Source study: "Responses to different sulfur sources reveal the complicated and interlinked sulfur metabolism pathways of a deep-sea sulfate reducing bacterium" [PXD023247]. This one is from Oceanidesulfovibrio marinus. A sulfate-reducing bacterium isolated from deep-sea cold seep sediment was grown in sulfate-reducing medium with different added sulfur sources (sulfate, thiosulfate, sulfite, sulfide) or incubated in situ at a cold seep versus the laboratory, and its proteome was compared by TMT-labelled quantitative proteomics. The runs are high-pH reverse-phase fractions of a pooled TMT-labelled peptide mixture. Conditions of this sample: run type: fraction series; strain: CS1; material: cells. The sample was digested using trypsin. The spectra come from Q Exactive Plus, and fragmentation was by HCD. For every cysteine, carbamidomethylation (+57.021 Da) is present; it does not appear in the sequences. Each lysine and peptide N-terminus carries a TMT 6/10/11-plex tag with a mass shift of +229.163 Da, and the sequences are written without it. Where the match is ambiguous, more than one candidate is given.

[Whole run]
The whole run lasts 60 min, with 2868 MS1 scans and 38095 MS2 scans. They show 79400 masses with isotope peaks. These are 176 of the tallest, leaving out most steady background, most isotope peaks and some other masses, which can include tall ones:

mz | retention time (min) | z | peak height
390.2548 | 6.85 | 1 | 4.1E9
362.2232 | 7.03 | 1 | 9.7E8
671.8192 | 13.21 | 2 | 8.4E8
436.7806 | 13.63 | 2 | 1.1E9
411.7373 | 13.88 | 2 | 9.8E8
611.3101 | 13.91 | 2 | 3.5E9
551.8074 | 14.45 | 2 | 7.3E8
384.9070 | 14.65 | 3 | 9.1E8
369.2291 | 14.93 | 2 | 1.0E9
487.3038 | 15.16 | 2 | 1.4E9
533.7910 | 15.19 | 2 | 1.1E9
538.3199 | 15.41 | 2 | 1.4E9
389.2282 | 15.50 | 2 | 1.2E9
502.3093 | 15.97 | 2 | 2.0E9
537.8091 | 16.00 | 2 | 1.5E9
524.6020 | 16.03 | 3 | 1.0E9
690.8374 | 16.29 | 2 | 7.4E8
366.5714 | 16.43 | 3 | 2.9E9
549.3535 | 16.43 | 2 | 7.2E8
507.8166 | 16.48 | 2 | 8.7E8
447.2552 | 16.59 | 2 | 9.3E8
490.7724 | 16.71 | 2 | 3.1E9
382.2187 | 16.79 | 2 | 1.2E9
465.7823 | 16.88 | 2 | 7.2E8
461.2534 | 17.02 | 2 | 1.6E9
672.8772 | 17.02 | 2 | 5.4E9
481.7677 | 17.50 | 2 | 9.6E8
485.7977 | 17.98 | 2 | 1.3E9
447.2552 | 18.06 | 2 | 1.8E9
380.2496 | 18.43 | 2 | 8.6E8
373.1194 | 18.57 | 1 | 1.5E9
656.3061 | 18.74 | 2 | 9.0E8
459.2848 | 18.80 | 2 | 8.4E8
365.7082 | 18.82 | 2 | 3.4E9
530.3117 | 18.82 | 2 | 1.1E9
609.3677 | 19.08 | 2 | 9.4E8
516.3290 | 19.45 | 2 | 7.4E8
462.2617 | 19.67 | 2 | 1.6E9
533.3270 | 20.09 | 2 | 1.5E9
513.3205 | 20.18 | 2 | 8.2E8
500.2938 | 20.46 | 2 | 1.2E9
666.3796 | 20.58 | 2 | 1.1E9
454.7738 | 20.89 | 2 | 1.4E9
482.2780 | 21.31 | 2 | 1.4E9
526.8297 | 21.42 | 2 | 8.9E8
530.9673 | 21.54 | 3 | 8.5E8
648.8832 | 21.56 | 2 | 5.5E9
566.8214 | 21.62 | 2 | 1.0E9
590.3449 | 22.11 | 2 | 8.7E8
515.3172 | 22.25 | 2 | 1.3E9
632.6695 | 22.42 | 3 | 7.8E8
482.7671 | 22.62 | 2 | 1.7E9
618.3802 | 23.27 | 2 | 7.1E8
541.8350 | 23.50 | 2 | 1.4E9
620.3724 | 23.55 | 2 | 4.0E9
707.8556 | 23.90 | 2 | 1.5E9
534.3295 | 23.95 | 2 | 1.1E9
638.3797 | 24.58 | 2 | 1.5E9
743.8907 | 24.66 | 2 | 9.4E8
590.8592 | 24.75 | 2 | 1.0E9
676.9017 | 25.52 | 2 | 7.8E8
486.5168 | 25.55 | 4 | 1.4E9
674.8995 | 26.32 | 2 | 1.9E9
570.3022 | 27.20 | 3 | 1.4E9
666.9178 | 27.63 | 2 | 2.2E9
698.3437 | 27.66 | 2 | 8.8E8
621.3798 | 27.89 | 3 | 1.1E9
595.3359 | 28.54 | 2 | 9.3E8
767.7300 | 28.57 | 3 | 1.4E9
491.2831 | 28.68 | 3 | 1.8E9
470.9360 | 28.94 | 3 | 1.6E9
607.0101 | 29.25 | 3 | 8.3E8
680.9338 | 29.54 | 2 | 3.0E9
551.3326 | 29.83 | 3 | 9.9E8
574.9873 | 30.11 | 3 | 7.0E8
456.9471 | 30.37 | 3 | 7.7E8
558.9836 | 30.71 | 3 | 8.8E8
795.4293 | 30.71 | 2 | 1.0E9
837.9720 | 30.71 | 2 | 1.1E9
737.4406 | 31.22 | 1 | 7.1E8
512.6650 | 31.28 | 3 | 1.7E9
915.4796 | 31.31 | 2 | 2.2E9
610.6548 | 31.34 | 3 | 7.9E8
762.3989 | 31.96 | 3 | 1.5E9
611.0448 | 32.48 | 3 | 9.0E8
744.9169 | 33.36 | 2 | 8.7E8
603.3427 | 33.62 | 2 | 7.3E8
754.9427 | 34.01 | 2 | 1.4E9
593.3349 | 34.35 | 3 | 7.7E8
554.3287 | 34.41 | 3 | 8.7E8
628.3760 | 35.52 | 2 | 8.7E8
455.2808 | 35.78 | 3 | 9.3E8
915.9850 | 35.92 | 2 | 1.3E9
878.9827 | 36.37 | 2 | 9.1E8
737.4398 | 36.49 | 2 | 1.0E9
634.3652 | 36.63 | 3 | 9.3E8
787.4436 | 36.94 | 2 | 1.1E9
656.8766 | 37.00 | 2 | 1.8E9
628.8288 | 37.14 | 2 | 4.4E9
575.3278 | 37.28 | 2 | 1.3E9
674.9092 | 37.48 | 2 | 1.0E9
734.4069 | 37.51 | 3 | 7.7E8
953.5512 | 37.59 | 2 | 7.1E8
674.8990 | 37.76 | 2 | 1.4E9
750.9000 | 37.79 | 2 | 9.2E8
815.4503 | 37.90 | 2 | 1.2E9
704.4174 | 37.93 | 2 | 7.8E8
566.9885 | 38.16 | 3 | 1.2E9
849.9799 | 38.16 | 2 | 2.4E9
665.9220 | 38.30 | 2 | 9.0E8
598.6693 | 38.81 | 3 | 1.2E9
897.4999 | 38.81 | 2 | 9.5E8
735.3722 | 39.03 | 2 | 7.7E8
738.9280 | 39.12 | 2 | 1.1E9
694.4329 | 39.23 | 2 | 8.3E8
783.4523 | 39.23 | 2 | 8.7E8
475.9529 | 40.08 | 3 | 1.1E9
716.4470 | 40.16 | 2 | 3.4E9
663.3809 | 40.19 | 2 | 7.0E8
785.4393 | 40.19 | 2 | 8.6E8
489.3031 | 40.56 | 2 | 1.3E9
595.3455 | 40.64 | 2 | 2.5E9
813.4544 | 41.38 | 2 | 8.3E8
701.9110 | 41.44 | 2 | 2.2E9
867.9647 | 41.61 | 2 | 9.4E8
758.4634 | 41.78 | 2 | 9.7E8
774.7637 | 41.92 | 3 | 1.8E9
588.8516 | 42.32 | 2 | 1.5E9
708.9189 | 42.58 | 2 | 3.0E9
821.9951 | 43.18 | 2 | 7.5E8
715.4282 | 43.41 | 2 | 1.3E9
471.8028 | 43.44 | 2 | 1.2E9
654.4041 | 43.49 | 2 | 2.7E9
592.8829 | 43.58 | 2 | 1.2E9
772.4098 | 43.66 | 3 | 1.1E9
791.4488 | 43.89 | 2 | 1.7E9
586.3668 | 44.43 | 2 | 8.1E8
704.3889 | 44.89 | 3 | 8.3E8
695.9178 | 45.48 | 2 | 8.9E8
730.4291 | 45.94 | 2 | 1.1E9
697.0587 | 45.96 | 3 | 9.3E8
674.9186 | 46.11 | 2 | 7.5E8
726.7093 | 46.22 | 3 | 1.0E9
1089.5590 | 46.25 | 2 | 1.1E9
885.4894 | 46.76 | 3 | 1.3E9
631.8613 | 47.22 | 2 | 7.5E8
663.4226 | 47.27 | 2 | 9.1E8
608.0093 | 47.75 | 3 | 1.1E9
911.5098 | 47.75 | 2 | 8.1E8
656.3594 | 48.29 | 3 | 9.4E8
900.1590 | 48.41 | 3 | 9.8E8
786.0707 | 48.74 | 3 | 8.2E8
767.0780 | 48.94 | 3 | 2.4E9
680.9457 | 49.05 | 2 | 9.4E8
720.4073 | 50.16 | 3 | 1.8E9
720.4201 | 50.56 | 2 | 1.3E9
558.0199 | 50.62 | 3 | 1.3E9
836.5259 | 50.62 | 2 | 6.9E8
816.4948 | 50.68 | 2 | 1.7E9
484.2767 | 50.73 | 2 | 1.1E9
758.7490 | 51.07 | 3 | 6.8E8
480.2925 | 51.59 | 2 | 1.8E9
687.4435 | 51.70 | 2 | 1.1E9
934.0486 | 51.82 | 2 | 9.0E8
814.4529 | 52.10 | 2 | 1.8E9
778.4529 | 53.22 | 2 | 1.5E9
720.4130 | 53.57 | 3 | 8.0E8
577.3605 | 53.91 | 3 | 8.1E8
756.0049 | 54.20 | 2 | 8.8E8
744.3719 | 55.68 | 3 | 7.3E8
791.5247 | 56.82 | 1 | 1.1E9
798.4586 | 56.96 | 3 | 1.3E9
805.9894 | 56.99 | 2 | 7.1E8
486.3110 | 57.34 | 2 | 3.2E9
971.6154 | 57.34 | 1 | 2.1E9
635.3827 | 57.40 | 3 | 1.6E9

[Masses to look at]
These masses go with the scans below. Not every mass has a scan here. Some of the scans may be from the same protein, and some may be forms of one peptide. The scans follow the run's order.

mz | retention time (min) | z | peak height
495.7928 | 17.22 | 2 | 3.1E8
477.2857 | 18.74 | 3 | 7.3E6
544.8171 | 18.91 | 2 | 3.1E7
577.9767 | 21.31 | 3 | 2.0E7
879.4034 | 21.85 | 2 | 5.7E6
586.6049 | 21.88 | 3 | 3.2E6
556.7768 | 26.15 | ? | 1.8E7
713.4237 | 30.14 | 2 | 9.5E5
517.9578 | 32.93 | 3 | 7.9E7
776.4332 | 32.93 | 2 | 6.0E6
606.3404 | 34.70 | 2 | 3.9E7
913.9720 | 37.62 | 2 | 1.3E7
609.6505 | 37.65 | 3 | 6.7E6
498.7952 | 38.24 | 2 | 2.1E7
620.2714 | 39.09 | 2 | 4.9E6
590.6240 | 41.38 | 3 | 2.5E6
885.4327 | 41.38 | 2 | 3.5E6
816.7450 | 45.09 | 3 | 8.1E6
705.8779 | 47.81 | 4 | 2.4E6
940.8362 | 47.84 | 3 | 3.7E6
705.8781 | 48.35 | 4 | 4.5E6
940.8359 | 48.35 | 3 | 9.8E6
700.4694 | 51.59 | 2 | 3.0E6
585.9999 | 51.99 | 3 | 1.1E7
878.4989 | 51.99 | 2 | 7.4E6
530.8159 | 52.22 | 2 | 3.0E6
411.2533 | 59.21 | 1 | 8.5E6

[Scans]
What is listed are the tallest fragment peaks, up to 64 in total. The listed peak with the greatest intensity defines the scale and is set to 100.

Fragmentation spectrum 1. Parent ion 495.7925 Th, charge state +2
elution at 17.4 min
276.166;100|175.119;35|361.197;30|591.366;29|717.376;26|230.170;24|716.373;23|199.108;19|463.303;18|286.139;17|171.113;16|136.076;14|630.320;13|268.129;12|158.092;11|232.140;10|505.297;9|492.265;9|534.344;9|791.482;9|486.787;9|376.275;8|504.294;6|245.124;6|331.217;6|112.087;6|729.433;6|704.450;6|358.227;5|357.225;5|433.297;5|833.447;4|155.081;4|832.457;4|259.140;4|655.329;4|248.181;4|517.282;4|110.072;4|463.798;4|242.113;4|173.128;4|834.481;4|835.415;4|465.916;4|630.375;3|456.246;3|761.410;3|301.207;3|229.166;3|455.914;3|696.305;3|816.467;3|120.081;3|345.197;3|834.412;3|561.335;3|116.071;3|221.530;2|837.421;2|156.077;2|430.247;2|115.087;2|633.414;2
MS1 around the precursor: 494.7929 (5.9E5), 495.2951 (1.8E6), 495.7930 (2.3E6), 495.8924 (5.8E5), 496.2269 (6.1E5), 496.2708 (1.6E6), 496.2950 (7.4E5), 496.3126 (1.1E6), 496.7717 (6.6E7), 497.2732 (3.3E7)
Shortlist: {"AESLVSR": "85%"}
Source protein: Phosphoribosylformylglycinamidine cyclo-ligase (purM, A0A6P1ZDC3)
Fragment assignments:
  112.09 immonium R-NH3
  158.09 y1-NH3
  175.12 y1
  230.17 intact tag
  245.12 y2-NH3
  301.21 b1
  430.25 b2
  486.79 prec-H2O^2
  517.28 b3
  561.34 y5
  729.43 b5
  816.47 b6

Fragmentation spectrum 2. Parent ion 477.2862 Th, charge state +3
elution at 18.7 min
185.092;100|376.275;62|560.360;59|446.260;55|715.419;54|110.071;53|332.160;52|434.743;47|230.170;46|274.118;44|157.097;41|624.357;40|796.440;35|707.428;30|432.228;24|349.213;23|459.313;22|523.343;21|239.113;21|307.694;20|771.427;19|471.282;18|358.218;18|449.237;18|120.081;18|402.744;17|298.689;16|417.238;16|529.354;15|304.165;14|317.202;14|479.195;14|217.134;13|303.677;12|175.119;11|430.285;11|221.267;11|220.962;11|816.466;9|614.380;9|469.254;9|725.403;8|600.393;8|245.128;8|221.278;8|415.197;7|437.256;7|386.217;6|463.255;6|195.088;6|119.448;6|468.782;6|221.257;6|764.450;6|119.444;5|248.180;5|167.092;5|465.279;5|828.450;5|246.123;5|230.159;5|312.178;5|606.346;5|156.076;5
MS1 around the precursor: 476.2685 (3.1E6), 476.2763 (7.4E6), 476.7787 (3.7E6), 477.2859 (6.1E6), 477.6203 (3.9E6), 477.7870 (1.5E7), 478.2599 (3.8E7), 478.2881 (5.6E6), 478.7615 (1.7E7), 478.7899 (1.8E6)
Shortlist: {"SLVADTHTK": "99%"}
Source protein: Phosphoribosylformylglycinamidine cyclo-ligase (purM, A0A6P1ZDC3)
Fragment assignments:
  110.07 immonium H
  230.16 y2-H2O^2
  230.17 intact tag
  298.69 y3-H2O^2
  307.69 y3^2
  317.20 b1
  349.21 y4-H2O^2
  358.22 y4^2
  376.28 y1
  430.29 b2
  459.31 y2-H2O
  471.28 prec-H2O^3
  529.35 b3
  600.39 b4
  614.38 y3
  715.42 b5
  816.47 b6

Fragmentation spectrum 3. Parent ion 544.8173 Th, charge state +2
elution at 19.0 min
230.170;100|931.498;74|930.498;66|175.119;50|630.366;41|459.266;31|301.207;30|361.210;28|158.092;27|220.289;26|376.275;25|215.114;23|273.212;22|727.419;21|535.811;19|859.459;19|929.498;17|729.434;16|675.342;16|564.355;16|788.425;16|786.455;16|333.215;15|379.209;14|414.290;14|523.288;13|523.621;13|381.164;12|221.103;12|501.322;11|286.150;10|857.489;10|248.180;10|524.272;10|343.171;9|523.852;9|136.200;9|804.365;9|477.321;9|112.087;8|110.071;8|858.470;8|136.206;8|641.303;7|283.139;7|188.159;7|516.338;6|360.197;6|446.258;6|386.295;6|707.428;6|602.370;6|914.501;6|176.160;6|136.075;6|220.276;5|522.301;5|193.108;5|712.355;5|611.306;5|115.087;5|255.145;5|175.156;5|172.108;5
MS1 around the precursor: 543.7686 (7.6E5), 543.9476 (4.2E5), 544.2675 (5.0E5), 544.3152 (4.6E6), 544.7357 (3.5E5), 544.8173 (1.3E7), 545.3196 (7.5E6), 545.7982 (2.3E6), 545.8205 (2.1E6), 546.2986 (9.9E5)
Shortlist: {"ALSEVGAGR": "99%"}
Source protein: Diadenylate cyclase (dacA, A0A6P1ZIA3)
Fragment assignments:
  112.09 immonium R-NH3
  158.09 y1-NH3
  175.12 y1
  215.11 y2-NH3
  230.17 intact tag
  273.21 a1
  286.15 y3-NH3
  301.21 b1
  343.17 y4-NH3
  360.20 y4
  386.30 a2
  414.29 b2
  459.27 y5
  501.32 b3
  535.81 prec-H2O^2
  602.37 a4
  630.37 b4
  675.34 y7
  729.43 b5
  786.46 b6
  788.43 y8
  857.49 b7

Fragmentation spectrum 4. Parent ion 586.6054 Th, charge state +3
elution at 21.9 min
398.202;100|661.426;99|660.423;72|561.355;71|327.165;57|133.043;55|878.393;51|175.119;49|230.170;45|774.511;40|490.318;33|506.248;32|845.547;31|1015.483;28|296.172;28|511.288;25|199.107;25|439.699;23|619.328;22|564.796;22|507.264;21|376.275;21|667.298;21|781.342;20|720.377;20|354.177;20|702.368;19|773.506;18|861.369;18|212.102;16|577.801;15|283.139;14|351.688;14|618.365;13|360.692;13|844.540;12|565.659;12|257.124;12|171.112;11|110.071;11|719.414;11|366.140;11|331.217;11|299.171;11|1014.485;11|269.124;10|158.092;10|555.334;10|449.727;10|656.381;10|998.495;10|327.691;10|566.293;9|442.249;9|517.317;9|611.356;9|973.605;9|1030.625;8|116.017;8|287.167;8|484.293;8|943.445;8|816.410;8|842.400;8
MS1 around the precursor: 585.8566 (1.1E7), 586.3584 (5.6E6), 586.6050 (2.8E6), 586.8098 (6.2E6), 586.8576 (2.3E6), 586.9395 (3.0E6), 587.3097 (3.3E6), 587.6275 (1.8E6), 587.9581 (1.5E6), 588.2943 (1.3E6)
Shortlist: {"M[Oxidation]EITCPNCGFQR": "99%"}
Source protein: Chromosome partitioning protein ParA (DQK91_01730, A0A6P1ZQX6)
Fragment assignments:
  133.04 immonium C(cam)
  158.09 y1-NH3
  175.12 y1
  230.17 intact tag
  439.70 y7^2
  442.25 b2-CH4SO
  506.25 b2
  507.26 y4
  555.33 b3-CH4SO
  619.33 b3
  656.38 b4-CH4SO
  667.30 y5
  702.37 b4-H2O
  720.38 b4
  781.34 y6
  816.41 b5-CH4SO
  861.37 y7-NH3
  878.39 y7

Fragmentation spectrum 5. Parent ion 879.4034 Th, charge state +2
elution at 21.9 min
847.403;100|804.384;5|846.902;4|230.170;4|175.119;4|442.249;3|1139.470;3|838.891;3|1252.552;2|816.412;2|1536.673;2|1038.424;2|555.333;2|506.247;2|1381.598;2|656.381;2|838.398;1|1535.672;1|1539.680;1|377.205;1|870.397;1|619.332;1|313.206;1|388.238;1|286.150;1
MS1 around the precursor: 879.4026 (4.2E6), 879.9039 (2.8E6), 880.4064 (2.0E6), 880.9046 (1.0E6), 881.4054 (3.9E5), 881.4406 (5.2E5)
The same neutral mass as scan 4, at another charge and at about the same time. Recurring here: that scan's b2, b3 and y1.
Shortlist: {"M[Oxidation]EITCPNCGFQR": "90%"}
Source protein: Chromosome partitioning protein ParA (DQK91_01730, A0A6P1ZQX6)
Fragment assignments:
  175.12 y1
  230.17 intact tag
  286.15 y2-NH3
  377.21 b1
  442.25 b2-CH4SO
  506.25 b2
  555.33 b3-CH4SO
  619.33 b3
  656.38 b4-CH4SO
  816.41 b5-CH4SO
  847.40 prec-CH4SO^2
  870.40 prec-H2O^2
  1038.42 y8
  1139.47 y9
  1252.55 y10
  1381.60 y11

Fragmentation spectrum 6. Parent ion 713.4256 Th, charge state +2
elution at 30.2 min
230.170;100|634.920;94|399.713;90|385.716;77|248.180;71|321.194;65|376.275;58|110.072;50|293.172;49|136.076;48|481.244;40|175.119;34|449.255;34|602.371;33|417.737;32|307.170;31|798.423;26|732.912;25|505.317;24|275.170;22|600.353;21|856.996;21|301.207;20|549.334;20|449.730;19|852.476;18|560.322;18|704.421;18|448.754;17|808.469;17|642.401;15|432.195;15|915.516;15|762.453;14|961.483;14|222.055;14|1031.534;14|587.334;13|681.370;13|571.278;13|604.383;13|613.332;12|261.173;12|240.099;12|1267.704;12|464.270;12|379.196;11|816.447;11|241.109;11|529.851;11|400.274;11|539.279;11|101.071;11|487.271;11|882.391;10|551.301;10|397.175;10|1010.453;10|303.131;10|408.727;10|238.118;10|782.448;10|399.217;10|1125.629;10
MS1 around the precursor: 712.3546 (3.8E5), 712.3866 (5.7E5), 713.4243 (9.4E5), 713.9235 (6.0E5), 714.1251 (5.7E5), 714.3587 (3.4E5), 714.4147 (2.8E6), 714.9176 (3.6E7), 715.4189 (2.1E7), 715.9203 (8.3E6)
Shortlist: {"AYSIGTVEK": "90%"}
Source protein: Phosphoribosylformylglycinamidine cyclo-ligase (purM, A0A6P1ZDC3)
Fragment assignments:
  136.08 immonium Y
  230.17 intact tag
  301.21 b1
  376.28 y1
  464.27 b2
  505.32 y2
  551.30 b3
  604.38 y3
  704.42 prec-H2O^2
  762.45 y5
  1125.63 y8

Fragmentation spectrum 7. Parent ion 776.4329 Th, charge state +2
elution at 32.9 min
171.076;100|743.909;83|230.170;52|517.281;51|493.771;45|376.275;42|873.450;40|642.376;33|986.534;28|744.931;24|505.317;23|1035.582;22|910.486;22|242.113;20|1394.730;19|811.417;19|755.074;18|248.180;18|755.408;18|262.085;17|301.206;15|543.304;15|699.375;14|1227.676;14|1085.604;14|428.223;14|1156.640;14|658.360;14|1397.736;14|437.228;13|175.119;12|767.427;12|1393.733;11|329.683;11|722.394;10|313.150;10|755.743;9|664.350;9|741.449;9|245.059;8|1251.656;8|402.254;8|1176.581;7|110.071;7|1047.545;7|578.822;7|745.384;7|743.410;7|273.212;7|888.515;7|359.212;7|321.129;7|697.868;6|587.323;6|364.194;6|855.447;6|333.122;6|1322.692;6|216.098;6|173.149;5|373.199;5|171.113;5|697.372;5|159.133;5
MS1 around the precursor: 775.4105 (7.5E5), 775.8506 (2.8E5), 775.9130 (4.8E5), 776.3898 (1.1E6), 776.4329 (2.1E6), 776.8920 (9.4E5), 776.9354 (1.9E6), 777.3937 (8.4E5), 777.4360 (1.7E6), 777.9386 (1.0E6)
Shortlist: {"ATDFFVHEK": "99%"}
Source protein: Isomerase (E8L03_14880, A0ABX6NIW5)
Fragment assignments:
  110.07 immonium H
  230.17 intact tag
  273.21 a1
  301.21 b1
  376.28 y1
  402.25 b2
  505.32 y2
  517.28 b3
  642.38 y3
  664.35 b4
  741.45 y4
  767.43 prec-H2O^2
  811.42 b5
  888.52 y5
  910.49 b6
  1035.58 y6
  1047.55 b7
  1176.58 b8
  1251.66 y8

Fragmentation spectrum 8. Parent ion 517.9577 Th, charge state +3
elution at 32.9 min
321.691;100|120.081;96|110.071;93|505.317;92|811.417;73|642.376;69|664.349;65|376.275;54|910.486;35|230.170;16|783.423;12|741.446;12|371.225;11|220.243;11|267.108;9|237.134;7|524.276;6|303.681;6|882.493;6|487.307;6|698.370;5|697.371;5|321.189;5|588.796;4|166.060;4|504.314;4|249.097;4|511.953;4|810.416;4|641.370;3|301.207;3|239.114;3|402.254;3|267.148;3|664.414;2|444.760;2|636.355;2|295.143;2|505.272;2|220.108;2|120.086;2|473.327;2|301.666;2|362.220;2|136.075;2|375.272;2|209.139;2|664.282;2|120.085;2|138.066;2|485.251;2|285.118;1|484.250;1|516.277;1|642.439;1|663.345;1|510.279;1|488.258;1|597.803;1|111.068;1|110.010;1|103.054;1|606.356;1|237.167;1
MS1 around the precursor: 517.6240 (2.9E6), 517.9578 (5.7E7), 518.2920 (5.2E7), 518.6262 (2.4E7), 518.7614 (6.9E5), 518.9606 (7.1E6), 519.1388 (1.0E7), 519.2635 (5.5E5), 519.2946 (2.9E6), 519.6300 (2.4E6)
The same neutral mass as scan 7, in a different charge state and at about the same time. Shared peaks include scan 7's b2, b4, b5, b6, y1, y2, y3 and y4.
Shortlist: {"ATDFFVHEK": "99%"}
Source protein: Isomerase (E8L03_14880, A0ABX6NIW5)
Fragment assignments:
  110.07 immonium H
  120.08 immonium F
  209.14 int. VH-CO
  230.17 intact tag
  237.13 int. VH
  239.11 int. HE-CO
  249.10 int. HE-H2O
  267.11 int. HE
  267.15 int. FF-CO
  295.14 int. FF
  301.21 b1
  321.69 y3^2
  362.22 y4-H2O^2
  371.23 y4^2
  376.28 y1
  402.25 b2
  444.76 y5^2
  487.31 y2-H2O
  505.32 y2
  511.95 prec-H2O^3
  524.28 b7^2
  588.80 b8^2
  636.36 a4
  642.38 y3
  664.35 b4
  741.45 y4
  783.42 a5
  811.42 b5
  882.49 a6
  910.49 b6

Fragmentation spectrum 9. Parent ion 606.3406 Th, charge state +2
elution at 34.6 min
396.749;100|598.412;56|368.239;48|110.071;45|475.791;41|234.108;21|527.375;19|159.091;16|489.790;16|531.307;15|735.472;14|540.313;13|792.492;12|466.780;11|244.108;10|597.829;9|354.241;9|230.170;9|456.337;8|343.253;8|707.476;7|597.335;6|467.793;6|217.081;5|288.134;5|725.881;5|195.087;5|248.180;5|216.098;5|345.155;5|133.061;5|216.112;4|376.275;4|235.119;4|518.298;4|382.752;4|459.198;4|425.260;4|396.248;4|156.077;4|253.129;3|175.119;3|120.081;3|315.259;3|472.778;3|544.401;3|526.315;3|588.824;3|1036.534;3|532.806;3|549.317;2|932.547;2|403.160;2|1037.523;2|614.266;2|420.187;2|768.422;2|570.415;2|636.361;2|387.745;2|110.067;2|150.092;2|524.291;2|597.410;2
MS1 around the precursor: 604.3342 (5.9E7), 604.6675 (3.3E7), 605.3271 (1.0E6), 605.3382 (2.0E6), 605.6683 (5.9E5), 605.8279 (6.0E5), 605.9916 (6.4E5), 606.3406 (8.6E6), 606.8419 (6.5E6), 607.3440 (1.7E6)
Shortlist: {"ILAAHGWTN": "99%"}
Source protein: Pyridine nucleotide-disulfide oxidoreductase (E8L03_03750, A0ABX6NCM5)
Fragment assignments:
  110.07 immonium H
  133.06 y1
  159.09 immonium W
  195.09 int. HG
  216.10 y2-H2O
  216.11 int. GW-CO
  217.08 y2-NH3
  230.17 intact tag
  234.11 y2
  244.11 int. GW
  288.13 int. WT
  315.26 a1
  343.25 b1
  345.16 int. GWT
  368.24 b5^2
  387.75 b6-H2O^2
  396.75 b6^2
  403.16 y3-NH3
  420.19 y3
  456.34 b2
  459.20 y4-H2O
  489.79 b7^2
  527.38 b3
  531.31 b8-H2O^2
  540.31 b8^2
  570.42 a4
  597.34 prec-H2O^2
  597.83 prec-NH3^2
  598.41 b4
  614.27 y5
  707.48 a5
  735.47 b5
  792.49 b6

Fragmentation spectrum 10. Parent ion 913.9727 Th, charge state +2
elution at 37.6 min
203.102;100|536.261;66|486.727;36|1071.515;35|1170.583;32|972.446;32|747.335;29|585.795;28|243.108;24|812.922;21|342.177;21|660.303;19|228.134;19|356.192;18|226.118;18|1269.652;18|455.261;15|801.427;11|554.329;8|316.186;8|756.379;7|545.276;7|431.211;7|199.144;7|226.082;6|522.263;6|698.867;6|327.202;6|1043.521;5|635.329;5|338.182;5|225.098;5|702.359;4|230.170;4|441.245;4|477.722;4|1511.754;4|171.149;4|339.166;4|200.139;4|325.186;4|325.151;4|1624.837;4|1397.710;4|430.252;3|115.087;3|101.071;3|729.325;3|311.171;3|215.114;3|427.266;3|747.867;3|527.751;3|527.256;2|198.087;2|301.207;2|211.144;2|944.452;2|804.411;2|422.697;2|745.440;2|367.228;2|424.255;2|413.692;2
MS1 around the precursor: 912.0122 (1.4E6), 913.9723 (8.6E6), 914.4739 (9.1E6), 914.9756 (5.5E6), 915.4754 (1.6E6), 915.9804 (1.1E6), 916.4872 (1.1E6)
Shortlist: {"AEDDSPQVVVQNLPS": "99%"}
Source protein: Phosphoribosylformylglycinamidine cyclo-ligase (purM, A0A6P1ZDC3)
Fragment assignments:
  101.07 immonium Q
  171.15 int. VV-CO
  199.14 int. VV
  200.14 int. QV-CO
  203.10 y2
  211.14 int. LP
  215.11 int. QN-CO
  226.12 int. PQ
  228.13 int. QV
  230.17 intact tag
  243.11 int. QN
  301.21 b1
  316.19 y3
  325.19 int. PQV
  327.20 int. QVV
  342.18 int. VQN
  356.19 int. QNL
  424.26 int. PQVV
  430.25 b2
  441.25 int. VVQN
  455.26 int. VQNL
  545.28 b3
  660.30 b4
  729.33 b5-H2O
  747.34 b5
  944.45 a7
  972.45 b7
  1043.52 a8
  1071.52 b8
  1170.58 b9
  1269.65 b10
  1397.71 b11
  1511.75 b12
  1624.84 b13

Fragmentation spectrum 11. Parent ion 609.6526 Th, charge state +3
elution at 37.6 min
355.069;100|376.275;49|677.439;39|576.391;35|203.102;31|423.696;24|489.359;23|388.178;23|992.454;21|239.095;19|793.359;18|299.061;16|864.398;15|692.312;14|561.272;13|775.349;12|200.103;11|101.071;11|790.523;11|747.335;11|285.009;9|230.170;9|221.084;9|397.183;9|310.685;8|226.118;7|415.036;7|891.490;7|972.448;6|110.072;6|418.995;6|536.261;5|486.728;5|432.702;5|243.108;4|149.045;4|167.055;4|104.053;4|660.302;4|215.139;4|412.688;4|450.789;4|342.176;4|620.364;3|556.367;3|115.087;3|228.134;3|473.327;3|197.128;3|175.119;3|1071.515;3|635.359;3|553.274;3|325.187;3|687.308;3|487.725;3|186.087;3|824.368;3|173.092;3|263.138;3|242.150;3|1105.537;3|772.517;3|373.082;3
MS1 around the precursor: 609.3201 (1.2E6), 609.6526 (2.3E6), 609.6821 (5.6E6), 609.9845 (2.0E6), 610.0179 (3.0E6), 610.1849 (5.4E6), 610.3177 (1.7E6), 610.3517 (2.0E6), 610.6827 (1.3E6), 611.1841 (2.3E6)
Same neutral mass as scan 10, at another charge and at about the same time. Recurring here: that scan's b4, b5, b7, b8 and y2.
Shortlist: {"AEDDSPQVVVQNLPS": "90%"}
Source protein: Phosphoribosylformylglycinamidine cyclo-ligase (purM, A0A6P1ZDC3)
Fragment assignments:
  101.07 immonium Q
  203.10 y2
  230.17 intact tag
  660.30 b4
  747.34 b5
  972.45 b7
  1071.52 b8

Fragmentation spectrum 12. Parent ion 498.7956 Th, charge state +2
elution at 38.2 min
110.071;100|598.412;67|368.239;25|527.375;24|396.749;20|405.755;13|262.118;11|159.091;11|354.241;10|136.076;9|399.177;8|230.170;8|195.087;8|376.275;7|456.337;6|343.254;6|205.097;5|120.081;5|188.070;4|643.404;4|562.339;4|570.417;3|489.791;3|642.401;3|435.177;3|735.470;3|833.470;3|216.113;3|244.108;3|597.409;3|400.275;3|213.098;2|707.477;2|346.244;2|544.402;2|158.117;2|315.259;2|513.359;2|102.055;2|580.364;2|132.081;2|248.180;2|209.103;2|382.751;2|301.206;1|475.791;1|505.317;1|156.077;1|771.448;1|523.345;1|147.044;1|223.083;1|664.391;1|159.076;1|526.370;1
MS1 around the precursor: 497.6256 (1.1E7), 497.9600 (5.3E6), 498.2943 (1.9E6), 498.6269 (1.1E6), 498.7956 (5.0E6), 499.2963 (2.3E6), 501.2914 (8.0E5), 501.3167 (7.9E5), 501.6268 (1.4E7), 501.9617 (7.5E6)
Compared with scan 9, this peptide measures about 215.09 Da lighter. Shared peaks include that scan's b1, b2, b3, b4, b5, b5^2 and b6^2. Shifted by that mass: scan 9's y3 to 205.10 (y1 here), y5 to 399.18 (y3 here).
Shortlist: {"ILAAHGW": "98%"}
Source protein: Pyridine nucleotide-disulfide oxidoreductase (E8L03_03750, A0ABX6NCM5)
Fragment assignments:
  110.07 immonium H
  159.09 immonium W
  195.09 int. HG
  205.10 y1
  209.10 int. AH
  230.17 intact tag
  244.11 y2-H2O
  262.12 y2
  315.26 a1
  343.25 b1
  368.24 b5^2
  396.75 b6^2
  399.18 y3
  456.34 b2
  489.79 prec-H2O^2
  527.38 b3
  570.42 a4
  598.41 b4
  707.48 a5
  735.47 b5

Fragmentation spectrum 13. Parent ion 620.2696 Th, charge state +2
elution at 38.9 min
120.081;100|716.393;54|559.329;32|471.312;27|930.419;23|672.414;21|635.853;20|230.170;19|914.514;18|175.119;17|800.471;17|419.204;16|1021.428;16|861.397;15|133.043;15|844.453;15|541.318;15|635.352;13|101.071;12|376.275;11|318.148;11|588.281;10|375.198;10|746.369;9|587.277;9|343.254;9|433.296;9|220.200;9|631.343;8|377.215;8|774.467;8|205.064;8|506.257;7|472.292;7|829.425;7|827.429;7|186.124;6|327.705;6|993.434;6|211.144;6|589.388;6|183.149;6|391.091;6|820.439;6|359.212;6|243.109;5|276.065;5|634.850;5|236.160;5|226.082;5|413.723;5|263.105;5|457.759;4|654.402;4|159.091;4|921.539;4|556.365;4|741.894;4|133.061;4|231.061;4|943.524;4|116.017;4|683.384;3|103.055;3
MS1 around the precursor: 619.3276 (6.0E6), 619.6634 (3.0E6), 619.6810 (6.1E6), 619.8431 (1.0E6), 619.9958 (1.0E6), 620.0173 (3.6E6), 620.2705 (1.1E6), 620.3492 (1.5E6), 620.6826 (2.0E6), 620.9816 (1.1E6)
Shortlist: no peptide assigned
Part of the spectrum fits: ELSLQNVQPLETTR, charge 3, m/z 619.68; its peaks: y1 175.12, y3 377.22, y4 506.26, b3 559.33, b4 672.41, y6 716.39, b5 800.47, y7 844.45, b6 914.51, y8 943.52

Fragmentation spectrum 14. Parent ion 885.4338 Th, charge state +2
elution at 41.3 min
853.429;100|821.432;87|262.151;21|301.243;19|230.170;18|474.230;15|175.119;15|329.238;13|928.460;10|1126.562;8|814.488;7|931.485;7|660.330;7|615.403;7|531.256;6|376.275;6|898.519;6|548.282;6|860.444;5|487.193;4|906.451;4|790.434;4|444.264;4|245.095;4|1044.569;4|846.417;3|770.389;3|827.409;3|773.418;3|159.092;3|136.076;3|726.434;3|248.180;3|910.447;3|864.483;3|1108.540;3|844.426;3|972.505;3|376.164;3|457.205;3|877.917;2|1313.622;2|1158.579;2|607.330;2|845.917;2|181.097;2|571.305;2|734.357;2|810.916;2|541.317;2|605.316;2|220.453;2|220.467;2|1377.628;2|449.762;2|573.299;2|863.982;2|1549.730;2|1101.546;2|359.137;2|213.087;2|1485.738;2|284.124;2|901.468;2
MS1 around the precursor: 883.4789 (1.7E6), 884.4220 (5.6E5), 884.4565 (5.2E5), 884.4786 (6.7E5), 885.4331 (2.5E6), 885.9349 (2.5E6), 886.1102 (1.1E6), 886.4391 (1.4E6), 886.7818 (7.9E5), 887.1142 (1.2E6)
Shortlist: {"VM[Oxidation]EGGVM[Oxidation]AWPFER": "90%"}
Source protein: Pyridine nucleotide-disulfide oxidoreductase (E8L03_03750, A0ABX6NCM5)
Fragment assignments:
  159.09 immonium W
  175.12 y1
  230.17 intact tag
  301.24 a1
  329.24 b1
  531.26 y4-NH3
  541.32 b3-CH4SO
  548.28 y4
  605.32 b3
  734.36 y5
  853.43 prec-CH4SO^2
  901.47 b7-CH4SO
  972.51 b8-CH4SO
  1101.55 y10-CH4SO
  1158.58 b9-CH4SO
  1377.63 y12-CH4SO
Looks chimeric with: VDYYGTPTPM[Oxidation]NQLASISVPDSR, charge 3, m/z 886.11; its peaks: y2 262.15, b2 444.26, y4 474.23, y5 573.30, b3 607.33, y6 660.33, b4 770.39, y7 773.42, b5 827.41, y8 860.44, b6 928.46, y9 931.49, y10 1044.57, b8 1126.56

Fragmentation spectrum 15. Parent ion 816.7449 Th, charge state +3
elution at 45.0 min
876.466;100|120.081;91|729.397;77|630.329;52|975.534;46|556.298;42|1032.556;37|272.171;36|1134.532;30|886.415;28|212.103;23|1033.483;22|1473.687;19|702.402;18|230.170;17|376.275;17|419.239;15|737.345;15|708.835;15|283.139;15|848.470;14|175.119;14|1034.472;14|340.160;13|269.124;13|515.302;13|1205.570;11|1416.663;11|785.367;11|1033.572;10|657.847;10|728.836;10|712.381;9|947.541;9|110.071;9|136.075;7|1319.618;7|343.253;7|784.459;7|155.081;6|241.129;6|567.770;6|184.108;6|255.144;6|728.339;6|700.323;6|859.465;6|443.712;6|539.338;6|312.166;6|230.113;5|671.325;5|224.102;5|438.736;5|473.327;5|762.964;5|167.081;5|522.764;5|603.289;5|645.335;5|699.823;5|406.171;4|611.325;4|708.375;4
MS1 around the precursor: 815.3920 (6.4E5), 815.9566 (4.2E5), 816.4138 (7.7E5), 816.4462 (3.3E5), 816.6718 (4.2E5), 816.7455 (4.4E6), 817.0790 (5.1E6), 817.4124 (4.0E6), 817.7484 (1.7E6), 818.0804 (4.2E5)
Shortlist: {"LGDDVFVGPNATFTNDHFPR": "99%"}
Source protein: Isomerase (E8L03_14880, A0ABX6NIW5)
Fragment assignments:
  110.07 immonium H
  120.08 immonium F
  155.08 int. GP
  175.12 y1
  184.11 int. PN-CO
  212.10 int. PN
  230.17 intact tag
  255.14 y2-NH3
  269.12 int. GPN
  272.17 y2
  283.14 int. PNA
  340.16 int. GPNA
  343.25 b1
  419.24 y3
  443.71 y7^2
  515.30 b3
  556.30 y4
  567.77 y9^2
  603.29 y10^2
  630.33 b4
  671.33 y5
  699.82 y12-H2O^2
  700.32 y12-NH3^2
  708.84 y12^2
  728.34 y13-H2O^2
  728.84 y13-NH3^2
  729.40 b5
  737.35 y13^2
  785.37 y6
  848.47 a6
  876.47 b6
  886.42 y7
  947.54 a7
  975.53 b7
  1032.56 b8
  1033.48 y8
  1134.53 y9
  1205.57 y10
  1319.62 y11
  1416.66 y12
  1473.69 y13

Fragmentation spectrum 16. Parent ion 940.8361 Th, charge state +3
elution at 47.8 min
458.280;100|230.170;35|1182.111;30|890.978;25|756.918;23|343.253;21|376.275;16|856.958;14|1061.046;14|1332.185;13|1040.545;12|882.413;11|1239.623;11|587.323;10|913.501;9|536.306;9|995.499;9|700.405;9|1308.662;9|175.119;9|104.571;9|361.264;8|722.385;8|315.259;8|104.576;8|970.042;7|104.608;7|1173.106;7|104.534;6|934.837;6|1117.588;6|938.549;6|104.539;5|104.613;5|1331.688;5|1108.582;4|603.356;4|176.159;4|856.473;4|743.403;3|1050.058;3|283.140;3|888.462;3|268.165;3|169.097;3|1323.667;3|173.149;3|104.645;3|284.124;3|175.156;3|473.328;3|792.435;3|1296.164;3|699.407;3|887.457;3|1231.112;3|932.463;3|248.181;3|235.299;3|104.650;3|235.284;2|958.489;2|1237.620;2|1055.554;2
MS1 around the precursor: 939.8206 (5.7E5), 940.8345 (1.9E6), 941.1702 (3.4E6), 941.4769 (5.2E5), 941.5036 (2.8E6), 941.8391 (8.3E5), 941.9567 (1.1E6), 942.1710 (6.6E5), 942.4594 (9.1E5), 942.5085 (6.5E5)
Shortlist: {"LN[Deamidated]ELPQDKDAEILCWCK": "99%"}
Source protein: Pyridine nucleotide-disulfide oxidoreductase (E8L03_03750, A0ABX6NCM5)
Fragment assignments:
  230.17 intact tag
  315.26 a1
  343.25 b1
  376.28 y1
  458.28 b2
  536.31 y2
  587.32 b3
  699.41 b8^2
  700.41 b4
  722.39 y3
  756.92 b9^2
  792.44 b10^2
  856.96 b11^2
  882.41 y4
  890.98 y10^2
  913.50 b12^2
  934.84 prec-H2O^3
  970.04 b13^2
  995.50 y5
  1040.55 b7
  1050.06 b14^2
  1061.05 y13^2
  1108.58 y6
  1117.59 y14^2
  1173.11 y15-H2O^2
  1182.11 y15^2
  1231.11 y16-NH3^2
  1237.62 y7
  1239.62 y16^2
  1308.66 y8

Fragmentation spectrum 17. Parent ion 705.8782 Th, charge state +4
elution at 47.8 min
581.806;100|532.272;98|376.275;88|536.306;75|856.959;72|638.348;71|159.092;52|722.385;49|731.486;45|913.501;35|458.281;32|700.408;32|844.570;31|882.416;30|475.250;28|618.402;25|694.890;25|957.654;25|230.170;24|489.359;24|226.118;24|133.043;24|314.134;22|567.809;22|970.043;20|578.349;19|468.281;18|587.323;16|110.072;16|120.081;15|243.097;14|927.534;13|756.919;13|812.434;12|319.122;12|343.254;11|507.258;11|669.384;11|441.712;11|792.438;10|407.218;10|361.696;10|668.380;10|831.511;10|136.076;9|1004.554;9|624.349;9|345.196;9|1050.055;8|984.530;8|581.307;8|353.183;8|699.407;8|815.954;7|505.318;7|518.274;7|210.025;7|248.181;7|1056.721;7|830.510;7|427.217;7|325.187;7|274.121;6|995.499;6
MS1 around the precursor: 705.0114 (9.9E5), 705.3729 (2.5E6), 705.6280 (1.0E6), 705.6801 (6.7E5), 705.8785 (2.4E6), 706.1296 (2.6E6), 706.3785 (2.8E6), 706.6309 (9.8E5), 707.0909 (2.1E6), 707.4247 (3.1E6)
The same neutral mass as scan 16, at another charge and at about the same time. Recurring here: that scan's b12^2, b13^2, b14^2, y1, y2, y3, y4 and y5.
Shortlist: {"LN[Deamidated]ELPQDKDAEILCWCK": "99%"}
Source protein: Pyridine nucleotide-disulfide oxidoreductase (E8L03_03750, A0ABX6NCM5)
Fragment assignments:
  133.04 immonium C(cam)
  159.09 immonium W
  230.17 intact tag
  343.25 b1
  353.18 y3-NH3^2
  361.70 y3^2
  376.28 y1
  441.71 y4^2
  458.28 b2
  536.31 y2
  587.32 b3
  699.41 b8^2
  700.41 b4
  722.39 y3
  756.92 b9^2
  792.44 b10^2
  856.96 b11^2
  882.42 y4
  913.50 b12^2
  970.04 b13^2
  995.50 y5
  1050.06 b14^2

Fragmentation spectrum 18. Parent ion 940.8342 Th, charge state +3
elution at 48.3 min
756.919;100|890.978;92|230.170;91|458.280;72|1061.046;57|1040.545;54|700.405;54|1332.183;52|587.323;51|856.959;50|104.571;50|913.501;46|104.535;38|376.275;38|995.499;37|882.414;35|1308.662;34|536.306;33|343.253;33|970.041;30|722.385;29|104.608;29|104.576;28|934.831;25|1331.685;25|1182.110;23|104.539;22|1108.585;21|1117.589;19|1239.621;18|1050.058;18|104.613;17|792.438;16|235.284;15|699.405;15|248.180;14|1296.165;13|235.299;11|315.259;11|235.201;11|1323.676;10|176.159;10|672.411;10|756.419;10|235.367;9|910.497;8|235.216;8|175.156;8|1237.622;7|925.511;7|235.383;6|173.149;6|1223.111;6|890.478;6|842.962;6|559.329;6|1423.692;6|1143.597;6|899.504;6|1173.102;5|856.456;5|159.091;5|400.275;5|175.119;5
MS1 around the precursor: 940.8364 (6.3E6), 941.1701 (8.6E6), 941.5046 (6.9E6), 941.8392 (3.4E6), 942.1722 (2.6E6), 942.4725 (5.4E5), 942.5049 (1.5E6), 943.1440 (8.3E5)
Same neutral mass as scan 17, in a different charge state and at about the same time. Recurring here: scan 17's b12^2, b13^2, b14^2, y1, y2, y3, y4 and y5.
Shortlist: {"LN[Deamidated]ELPQDKDAEILCWCK": "99%"}
Source protein: Pyridine nucleotide-disulfide oxidoreductase (E8L03_03750, A0ABX6NCM5)
Fragment assignments:
  159.09 immonium W
  230.17 intact tag
  315.26 a1
  343.25 b1
  376.28 y1
  458.28 b2
  536.31 y2
  559.33 a3
  587.32 b3
  672.41 a4
  699.41 b8^2
  700.41 b4
  722.39 y3
  756.92 b9^2
  792.44 b10^2
  856.96 b11^2
  882.41 y4
  890.98 y10^2
  913.50 b12^2
  925.51 b6
  934.83 prec-H2O^3
  970.04 b13^2
  995.50 y5
  1040.55 b7
  1050.06 b14^2
  1061.05 y13^2
  1108.59 y6
  1117.59 y14^2
  1173.10 y15-H2O^2
  1182.11 y15^2
  1223.11 b16^2
  1237.62 y7
  1239.62 y16^2
  1308.66 y8
  1423.69 y9

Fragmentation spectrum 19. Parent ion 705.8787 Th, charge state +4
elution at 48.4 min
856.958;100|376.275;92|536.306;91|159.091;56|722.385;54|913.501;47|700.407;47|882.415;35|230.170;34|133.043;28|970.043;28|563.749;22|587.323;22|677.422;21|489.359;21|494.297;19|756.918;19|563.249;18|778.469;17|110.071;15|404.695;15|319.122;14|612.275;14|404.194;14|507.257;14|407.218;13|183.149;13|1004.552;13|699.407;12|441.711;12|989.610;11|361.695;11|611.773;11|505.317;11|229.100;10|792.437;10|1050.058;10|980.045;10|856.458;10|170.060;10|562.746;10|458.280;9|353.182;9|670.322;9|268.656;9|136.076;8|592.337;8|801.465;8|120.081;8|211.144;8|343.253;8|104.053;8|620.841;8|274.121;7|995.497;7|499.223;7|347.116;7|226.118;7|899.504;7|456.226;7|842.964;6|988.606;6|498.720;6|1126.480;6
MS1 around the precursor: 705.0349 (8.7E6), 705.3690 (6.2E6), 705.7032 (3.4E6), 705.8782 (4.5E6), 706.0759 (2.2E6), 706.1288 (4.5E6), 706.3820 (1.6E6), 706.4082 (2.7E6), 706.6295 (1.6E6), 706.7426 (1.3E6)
Same neutral mass as scan 16, at another charge. Shared peaks include scan 16's b12^2, b13^2, b14^2, y1, y2, y3, y4 and y5.
Shortlist: {"LN[Deamidated]ELPQDKDAEILCWCK": "99%"}
Source protein: Pyridine nucleotide-disulfide oxidoreductase (E8L03_03750, A0ABX6NCM5)
Fragment assignments:
  133.04 immonium C(cam)
  159.09 immonium W
  183.15 int. LP-CO
  211.14 int. LP
  226.12 int. PQ
  230.17 intact tag
  268.66 y2^2
  274.12 int. LC
  319.12 int. CW-CO
  343.25 b1
  347.12 int. CW
  353.18 y3-NH3^2
  361.70 y3^2
  376.28 y1
  441.71 y4^2
  458.28 b2
  536.31 y2
  587.32 b3
  699.41 b8^2
  700.41 b4
  722.39 y3
  756.92 b9^2
  792.44 b10^2
  856.96 b11^2
  882.42 y4
  913.50 b12^2
  970.04 b13^2
  995.50 y5
  1050.06 b14^2

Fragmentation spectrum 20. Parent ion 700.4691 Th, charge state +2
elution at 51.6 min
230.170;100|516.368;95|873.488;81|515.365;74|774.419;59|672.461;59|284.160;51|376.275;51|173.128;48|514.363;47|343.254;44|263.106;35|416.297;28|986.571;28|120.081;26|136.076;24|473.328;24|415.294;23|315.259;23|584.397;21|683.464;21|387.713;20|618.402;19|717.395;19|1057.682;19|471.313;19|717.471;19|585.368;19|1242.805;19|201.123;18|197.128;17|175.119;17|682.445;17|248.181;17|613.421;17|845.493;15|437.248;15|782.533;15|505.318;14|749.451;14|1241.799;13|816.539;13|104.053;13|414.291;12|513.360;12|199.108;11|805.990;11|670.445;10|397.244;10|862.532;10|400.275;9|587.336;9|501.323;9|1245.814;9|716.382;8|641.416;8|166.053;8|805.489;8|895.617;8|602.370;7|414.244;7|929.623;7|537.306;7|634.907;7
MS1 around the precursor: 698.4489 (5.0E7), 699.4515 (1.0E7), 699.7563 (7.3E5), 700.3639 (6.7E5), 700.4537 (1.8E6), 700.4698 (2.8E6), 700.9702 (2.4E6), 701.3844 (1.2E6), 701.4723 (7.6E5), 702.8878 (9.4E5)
Shortlist: {"IGALVVLEK": "99%"}
Source protein: Diadenylate cyclase (dacA, A0A6P1ZIA3)
Fragment assignments:
  230.17 intact tag
  315.26 a1
  343.25 b1
  376.28 y1
  400.28 b2
  471.31 b3
  505.32 y2
  584.40 b4
  618.40 y3
  683.46 b5
  717.47 y4
  782.53 b6
  816.54 y5
  895.62 b7
  929.62 y6
  1057.68 y8

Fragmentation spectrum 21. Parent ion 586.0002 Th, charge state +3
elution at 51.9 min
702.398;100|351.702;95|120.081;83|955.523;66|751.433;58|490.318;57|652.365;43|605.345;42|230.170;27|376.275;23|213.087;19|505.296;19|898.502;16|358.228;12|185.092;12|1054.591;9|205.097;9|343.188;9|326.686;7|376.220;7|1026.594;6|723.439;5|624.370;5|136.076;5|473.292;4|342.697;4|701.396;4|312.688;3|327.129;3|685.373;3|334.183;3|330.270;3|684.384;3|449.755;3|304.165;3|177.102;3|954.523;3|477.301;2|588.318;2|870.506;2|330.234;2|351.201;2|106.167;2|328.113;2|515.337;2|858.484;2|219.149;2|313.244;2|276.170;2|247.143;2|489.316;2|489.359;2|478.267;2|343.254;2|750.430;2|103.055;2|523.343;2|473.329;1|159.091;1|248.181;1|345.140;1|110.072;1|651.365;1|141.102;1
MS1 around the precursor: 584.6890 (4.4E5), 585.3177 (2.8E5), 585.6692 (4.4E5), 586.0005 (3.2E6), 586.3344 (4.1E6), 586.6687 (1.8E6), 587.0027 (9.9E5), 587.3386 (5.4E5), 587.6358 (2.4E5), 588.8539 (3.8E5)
Shortlist: {"QFFVFGVPDNK": "99%"}
Source protein: Isomerase (E8L03_14880, A0ABX6NIW5)
Fragment assignments:
  120.08 immonium F
  177.10 int. FG-CO
  185.09 int. PD-CO
  205.10 int. FG
  213.09 int. PD
  219.15 int. FV-CO
  230.17 intact tag
  247.14 int. FV
  304.17 int. VFG
  327.13 int. PDN
  330.23 a1
  342.70 y4-H2O^2
  343.19 y4-NH3^2
  351.70 y4^2
  358.23 b1
  376.28 y1
  473.29 y2-NH3
  477.30 a2
  490.32 y2
  505.30 b2
  588.32 y3-NH3
  605.35 y3
  624.37 a3
  652.37 b3
  684.38 y4-H2O
  685.37 y4-NH3
  702.40 y4
  723.44 a4
  751.43 b4
  858.48 y6
  870.51 a5
  898.50 b5
  955.52 b6
  1026.59 a7
  1054.59 b7

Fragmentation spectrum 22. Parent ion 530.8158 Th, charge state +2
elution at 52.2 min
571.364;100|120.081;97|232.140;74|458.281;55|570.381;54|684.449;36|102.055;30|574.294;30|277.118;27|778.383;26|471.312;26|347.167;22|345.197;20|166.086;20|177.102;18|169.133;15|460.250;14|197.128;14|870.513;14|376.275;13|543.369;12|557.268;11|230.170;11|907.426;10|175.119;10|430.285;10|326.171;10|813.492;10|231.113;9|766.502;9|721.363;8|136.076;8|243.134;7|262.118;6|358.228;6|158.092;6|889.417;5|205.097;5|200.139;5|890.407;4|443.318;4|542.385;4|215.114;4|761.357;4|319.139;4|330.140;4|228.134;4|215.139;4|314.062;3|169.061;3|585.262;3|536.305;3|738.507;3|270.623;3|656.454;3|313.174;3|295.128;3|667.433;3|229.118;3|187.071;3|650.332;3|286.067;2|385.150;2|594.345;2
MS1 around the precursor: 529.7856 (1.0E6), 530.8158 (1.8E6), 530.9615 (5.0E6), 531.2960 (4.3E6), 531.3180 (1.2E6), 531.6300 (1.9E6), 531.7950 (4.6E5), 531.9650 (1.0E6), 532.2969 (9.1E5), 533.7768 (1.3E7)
Shortlist: {"GAIVPVEF": "99%"}
Source protein: Isomerase (E8L03_14880, A0ABX6NIW5)
Fragment assignments:
  102.06 immonium E
  120.08 immonium F
  166.09 y1
  230.17 intact tag
  277.12 y2-H2O
  295.13 y2
  326.17 int. PVE
  358.23 b2
  443.32 a3
  471.31 b3
  542.39 a4
  570.38 b4
  667.43 b5
  738.51 a6
  766.50 b6

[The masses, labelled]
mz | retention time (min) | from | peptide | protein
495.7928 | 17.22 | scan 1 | AESLVSR | purM
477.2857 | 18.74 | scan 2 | SLVADTHTK | purM
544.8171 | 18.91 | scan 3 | ALSEVGAGR | dacA
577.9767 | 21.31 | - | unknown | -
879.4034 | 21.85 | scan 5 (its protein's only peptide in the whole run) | M[Oxidation]EITCPNCGFQR | Chromosome partitioning protein ParA (A0A6P1ZQX6) (rests on one peptide)
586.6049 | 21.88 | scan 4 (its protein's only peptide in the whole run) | M[Oxidation]EITCPNCGFQR | Chromosome partitioning protein ParA (A0A6P1ZQX6) (rests on one peptide)
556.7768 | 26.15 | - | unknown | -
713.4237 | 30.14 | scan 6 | AYSIGTVEK | purM
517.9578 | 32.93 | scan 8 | ATDFFVHEK | Isomerase (A0ABX6NIW5)
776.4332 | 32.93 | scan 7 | ATDFFVHEK | Isomerase (A0ABX6NIW5)
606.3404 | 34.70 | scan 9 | ILAAHGWTN | Pyridine nucleotide-disulfide oxidoreductase (A0ABX6NCM5)
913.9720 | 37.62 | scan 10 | AEDDSPQVVVQNLPS | purM
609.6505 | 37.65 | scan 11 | AEDDSPQVVVQNLPS | purM
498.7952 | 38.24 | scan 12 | ILAAHGW | Pyridine nucleotide-disulfide oxidoreductase (A0ABX6NCM5)
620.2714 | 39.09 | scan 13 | unknown | -
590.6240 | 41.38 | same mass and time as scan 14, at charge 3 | VM[Oxidation]EGGVM[Oxidation]AWPFER | Pyridine nucleotide-disulfide oxidoreductase (A0ABX6NCM5)
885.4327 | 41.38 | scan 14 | VM[Oxidation]EGGVM[Oxidation]AWPFER | Pyridine nucleotide-disulfide oxidoreductase (A0ABX6NCM5)
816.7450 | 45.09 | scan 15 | LGDDVFVGPNATFTNDHFPR | Isomerase (A0ABX6NIW5)
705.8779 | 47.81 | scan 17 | LN[Deamidated]ELPQDKDAEILCWCK | Pyridine nucleotide-disulfide oxidoreductase (A0ABX6NCM5)
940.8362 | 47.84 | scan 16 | LN[Deamidated]ELPQDKDAEILCWCK | Pyridine nucleotide-disulfide oxidoreductase (A0ABX6NCM5)
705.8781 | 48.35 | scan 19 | LN[Deamidated]ELPQDKDAEILCWCK | Pyridine nucleotide-disulfide oxidoreductase (A0ABX6NCM5)
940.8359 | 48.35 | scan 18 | LN[Deamidated]ELPQDKDAEILCWCK | Pyridine nucleotide-disulfide oxidoreductase (A0ABX6NCM5)
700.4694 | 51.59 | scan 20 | IGALVVLEK | dacA
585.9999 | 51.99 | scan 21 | QFFVFGVPDNK | Isomerase (A0ABX6NIW5)
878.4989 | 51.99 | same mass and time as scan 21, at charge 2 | QFFVFGVPDNK | Isomerase (A0ABX6NIW5)
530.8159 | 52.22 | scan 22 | GAIVPVEF | Isomerase (A0ABX6NIW5)
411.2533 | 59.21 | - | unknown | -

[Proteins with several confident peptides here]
- Scans 1, 2, 6, 10 and 11: 4 peptides of Phosphoribosylformylglycinamidine cyclo-ligase (purM, A0A6P1ZDC3). These scans cover residues 18-24, 27-35, 328-336 and 338-352 of its 352 residues.
- Scans 3 and 20: 2 peptides of Diadenylate cyclase (dacA, A0A6P1ZIA3). These scans cover residues 87-95 and 124-132 of its 252 residues.
- Scans 7, 8, 15, 21 and 22: 4 peptides of Isomerase (E8L03_14880, A0ABX6NIW5). These scans cover residues 2-10, 72-91, 200-207 and 218-228 of its 318 residues.
- Scans 9, 12, 14, 16, 17, 18 and 19: 4 peptides of Pyridine nucleotide-disulfide oxidoreductase (E8L03_03750, A0ABX6NCM5). These scans cover residues 512-528, 539-547 and 550-562 of its 564 residues.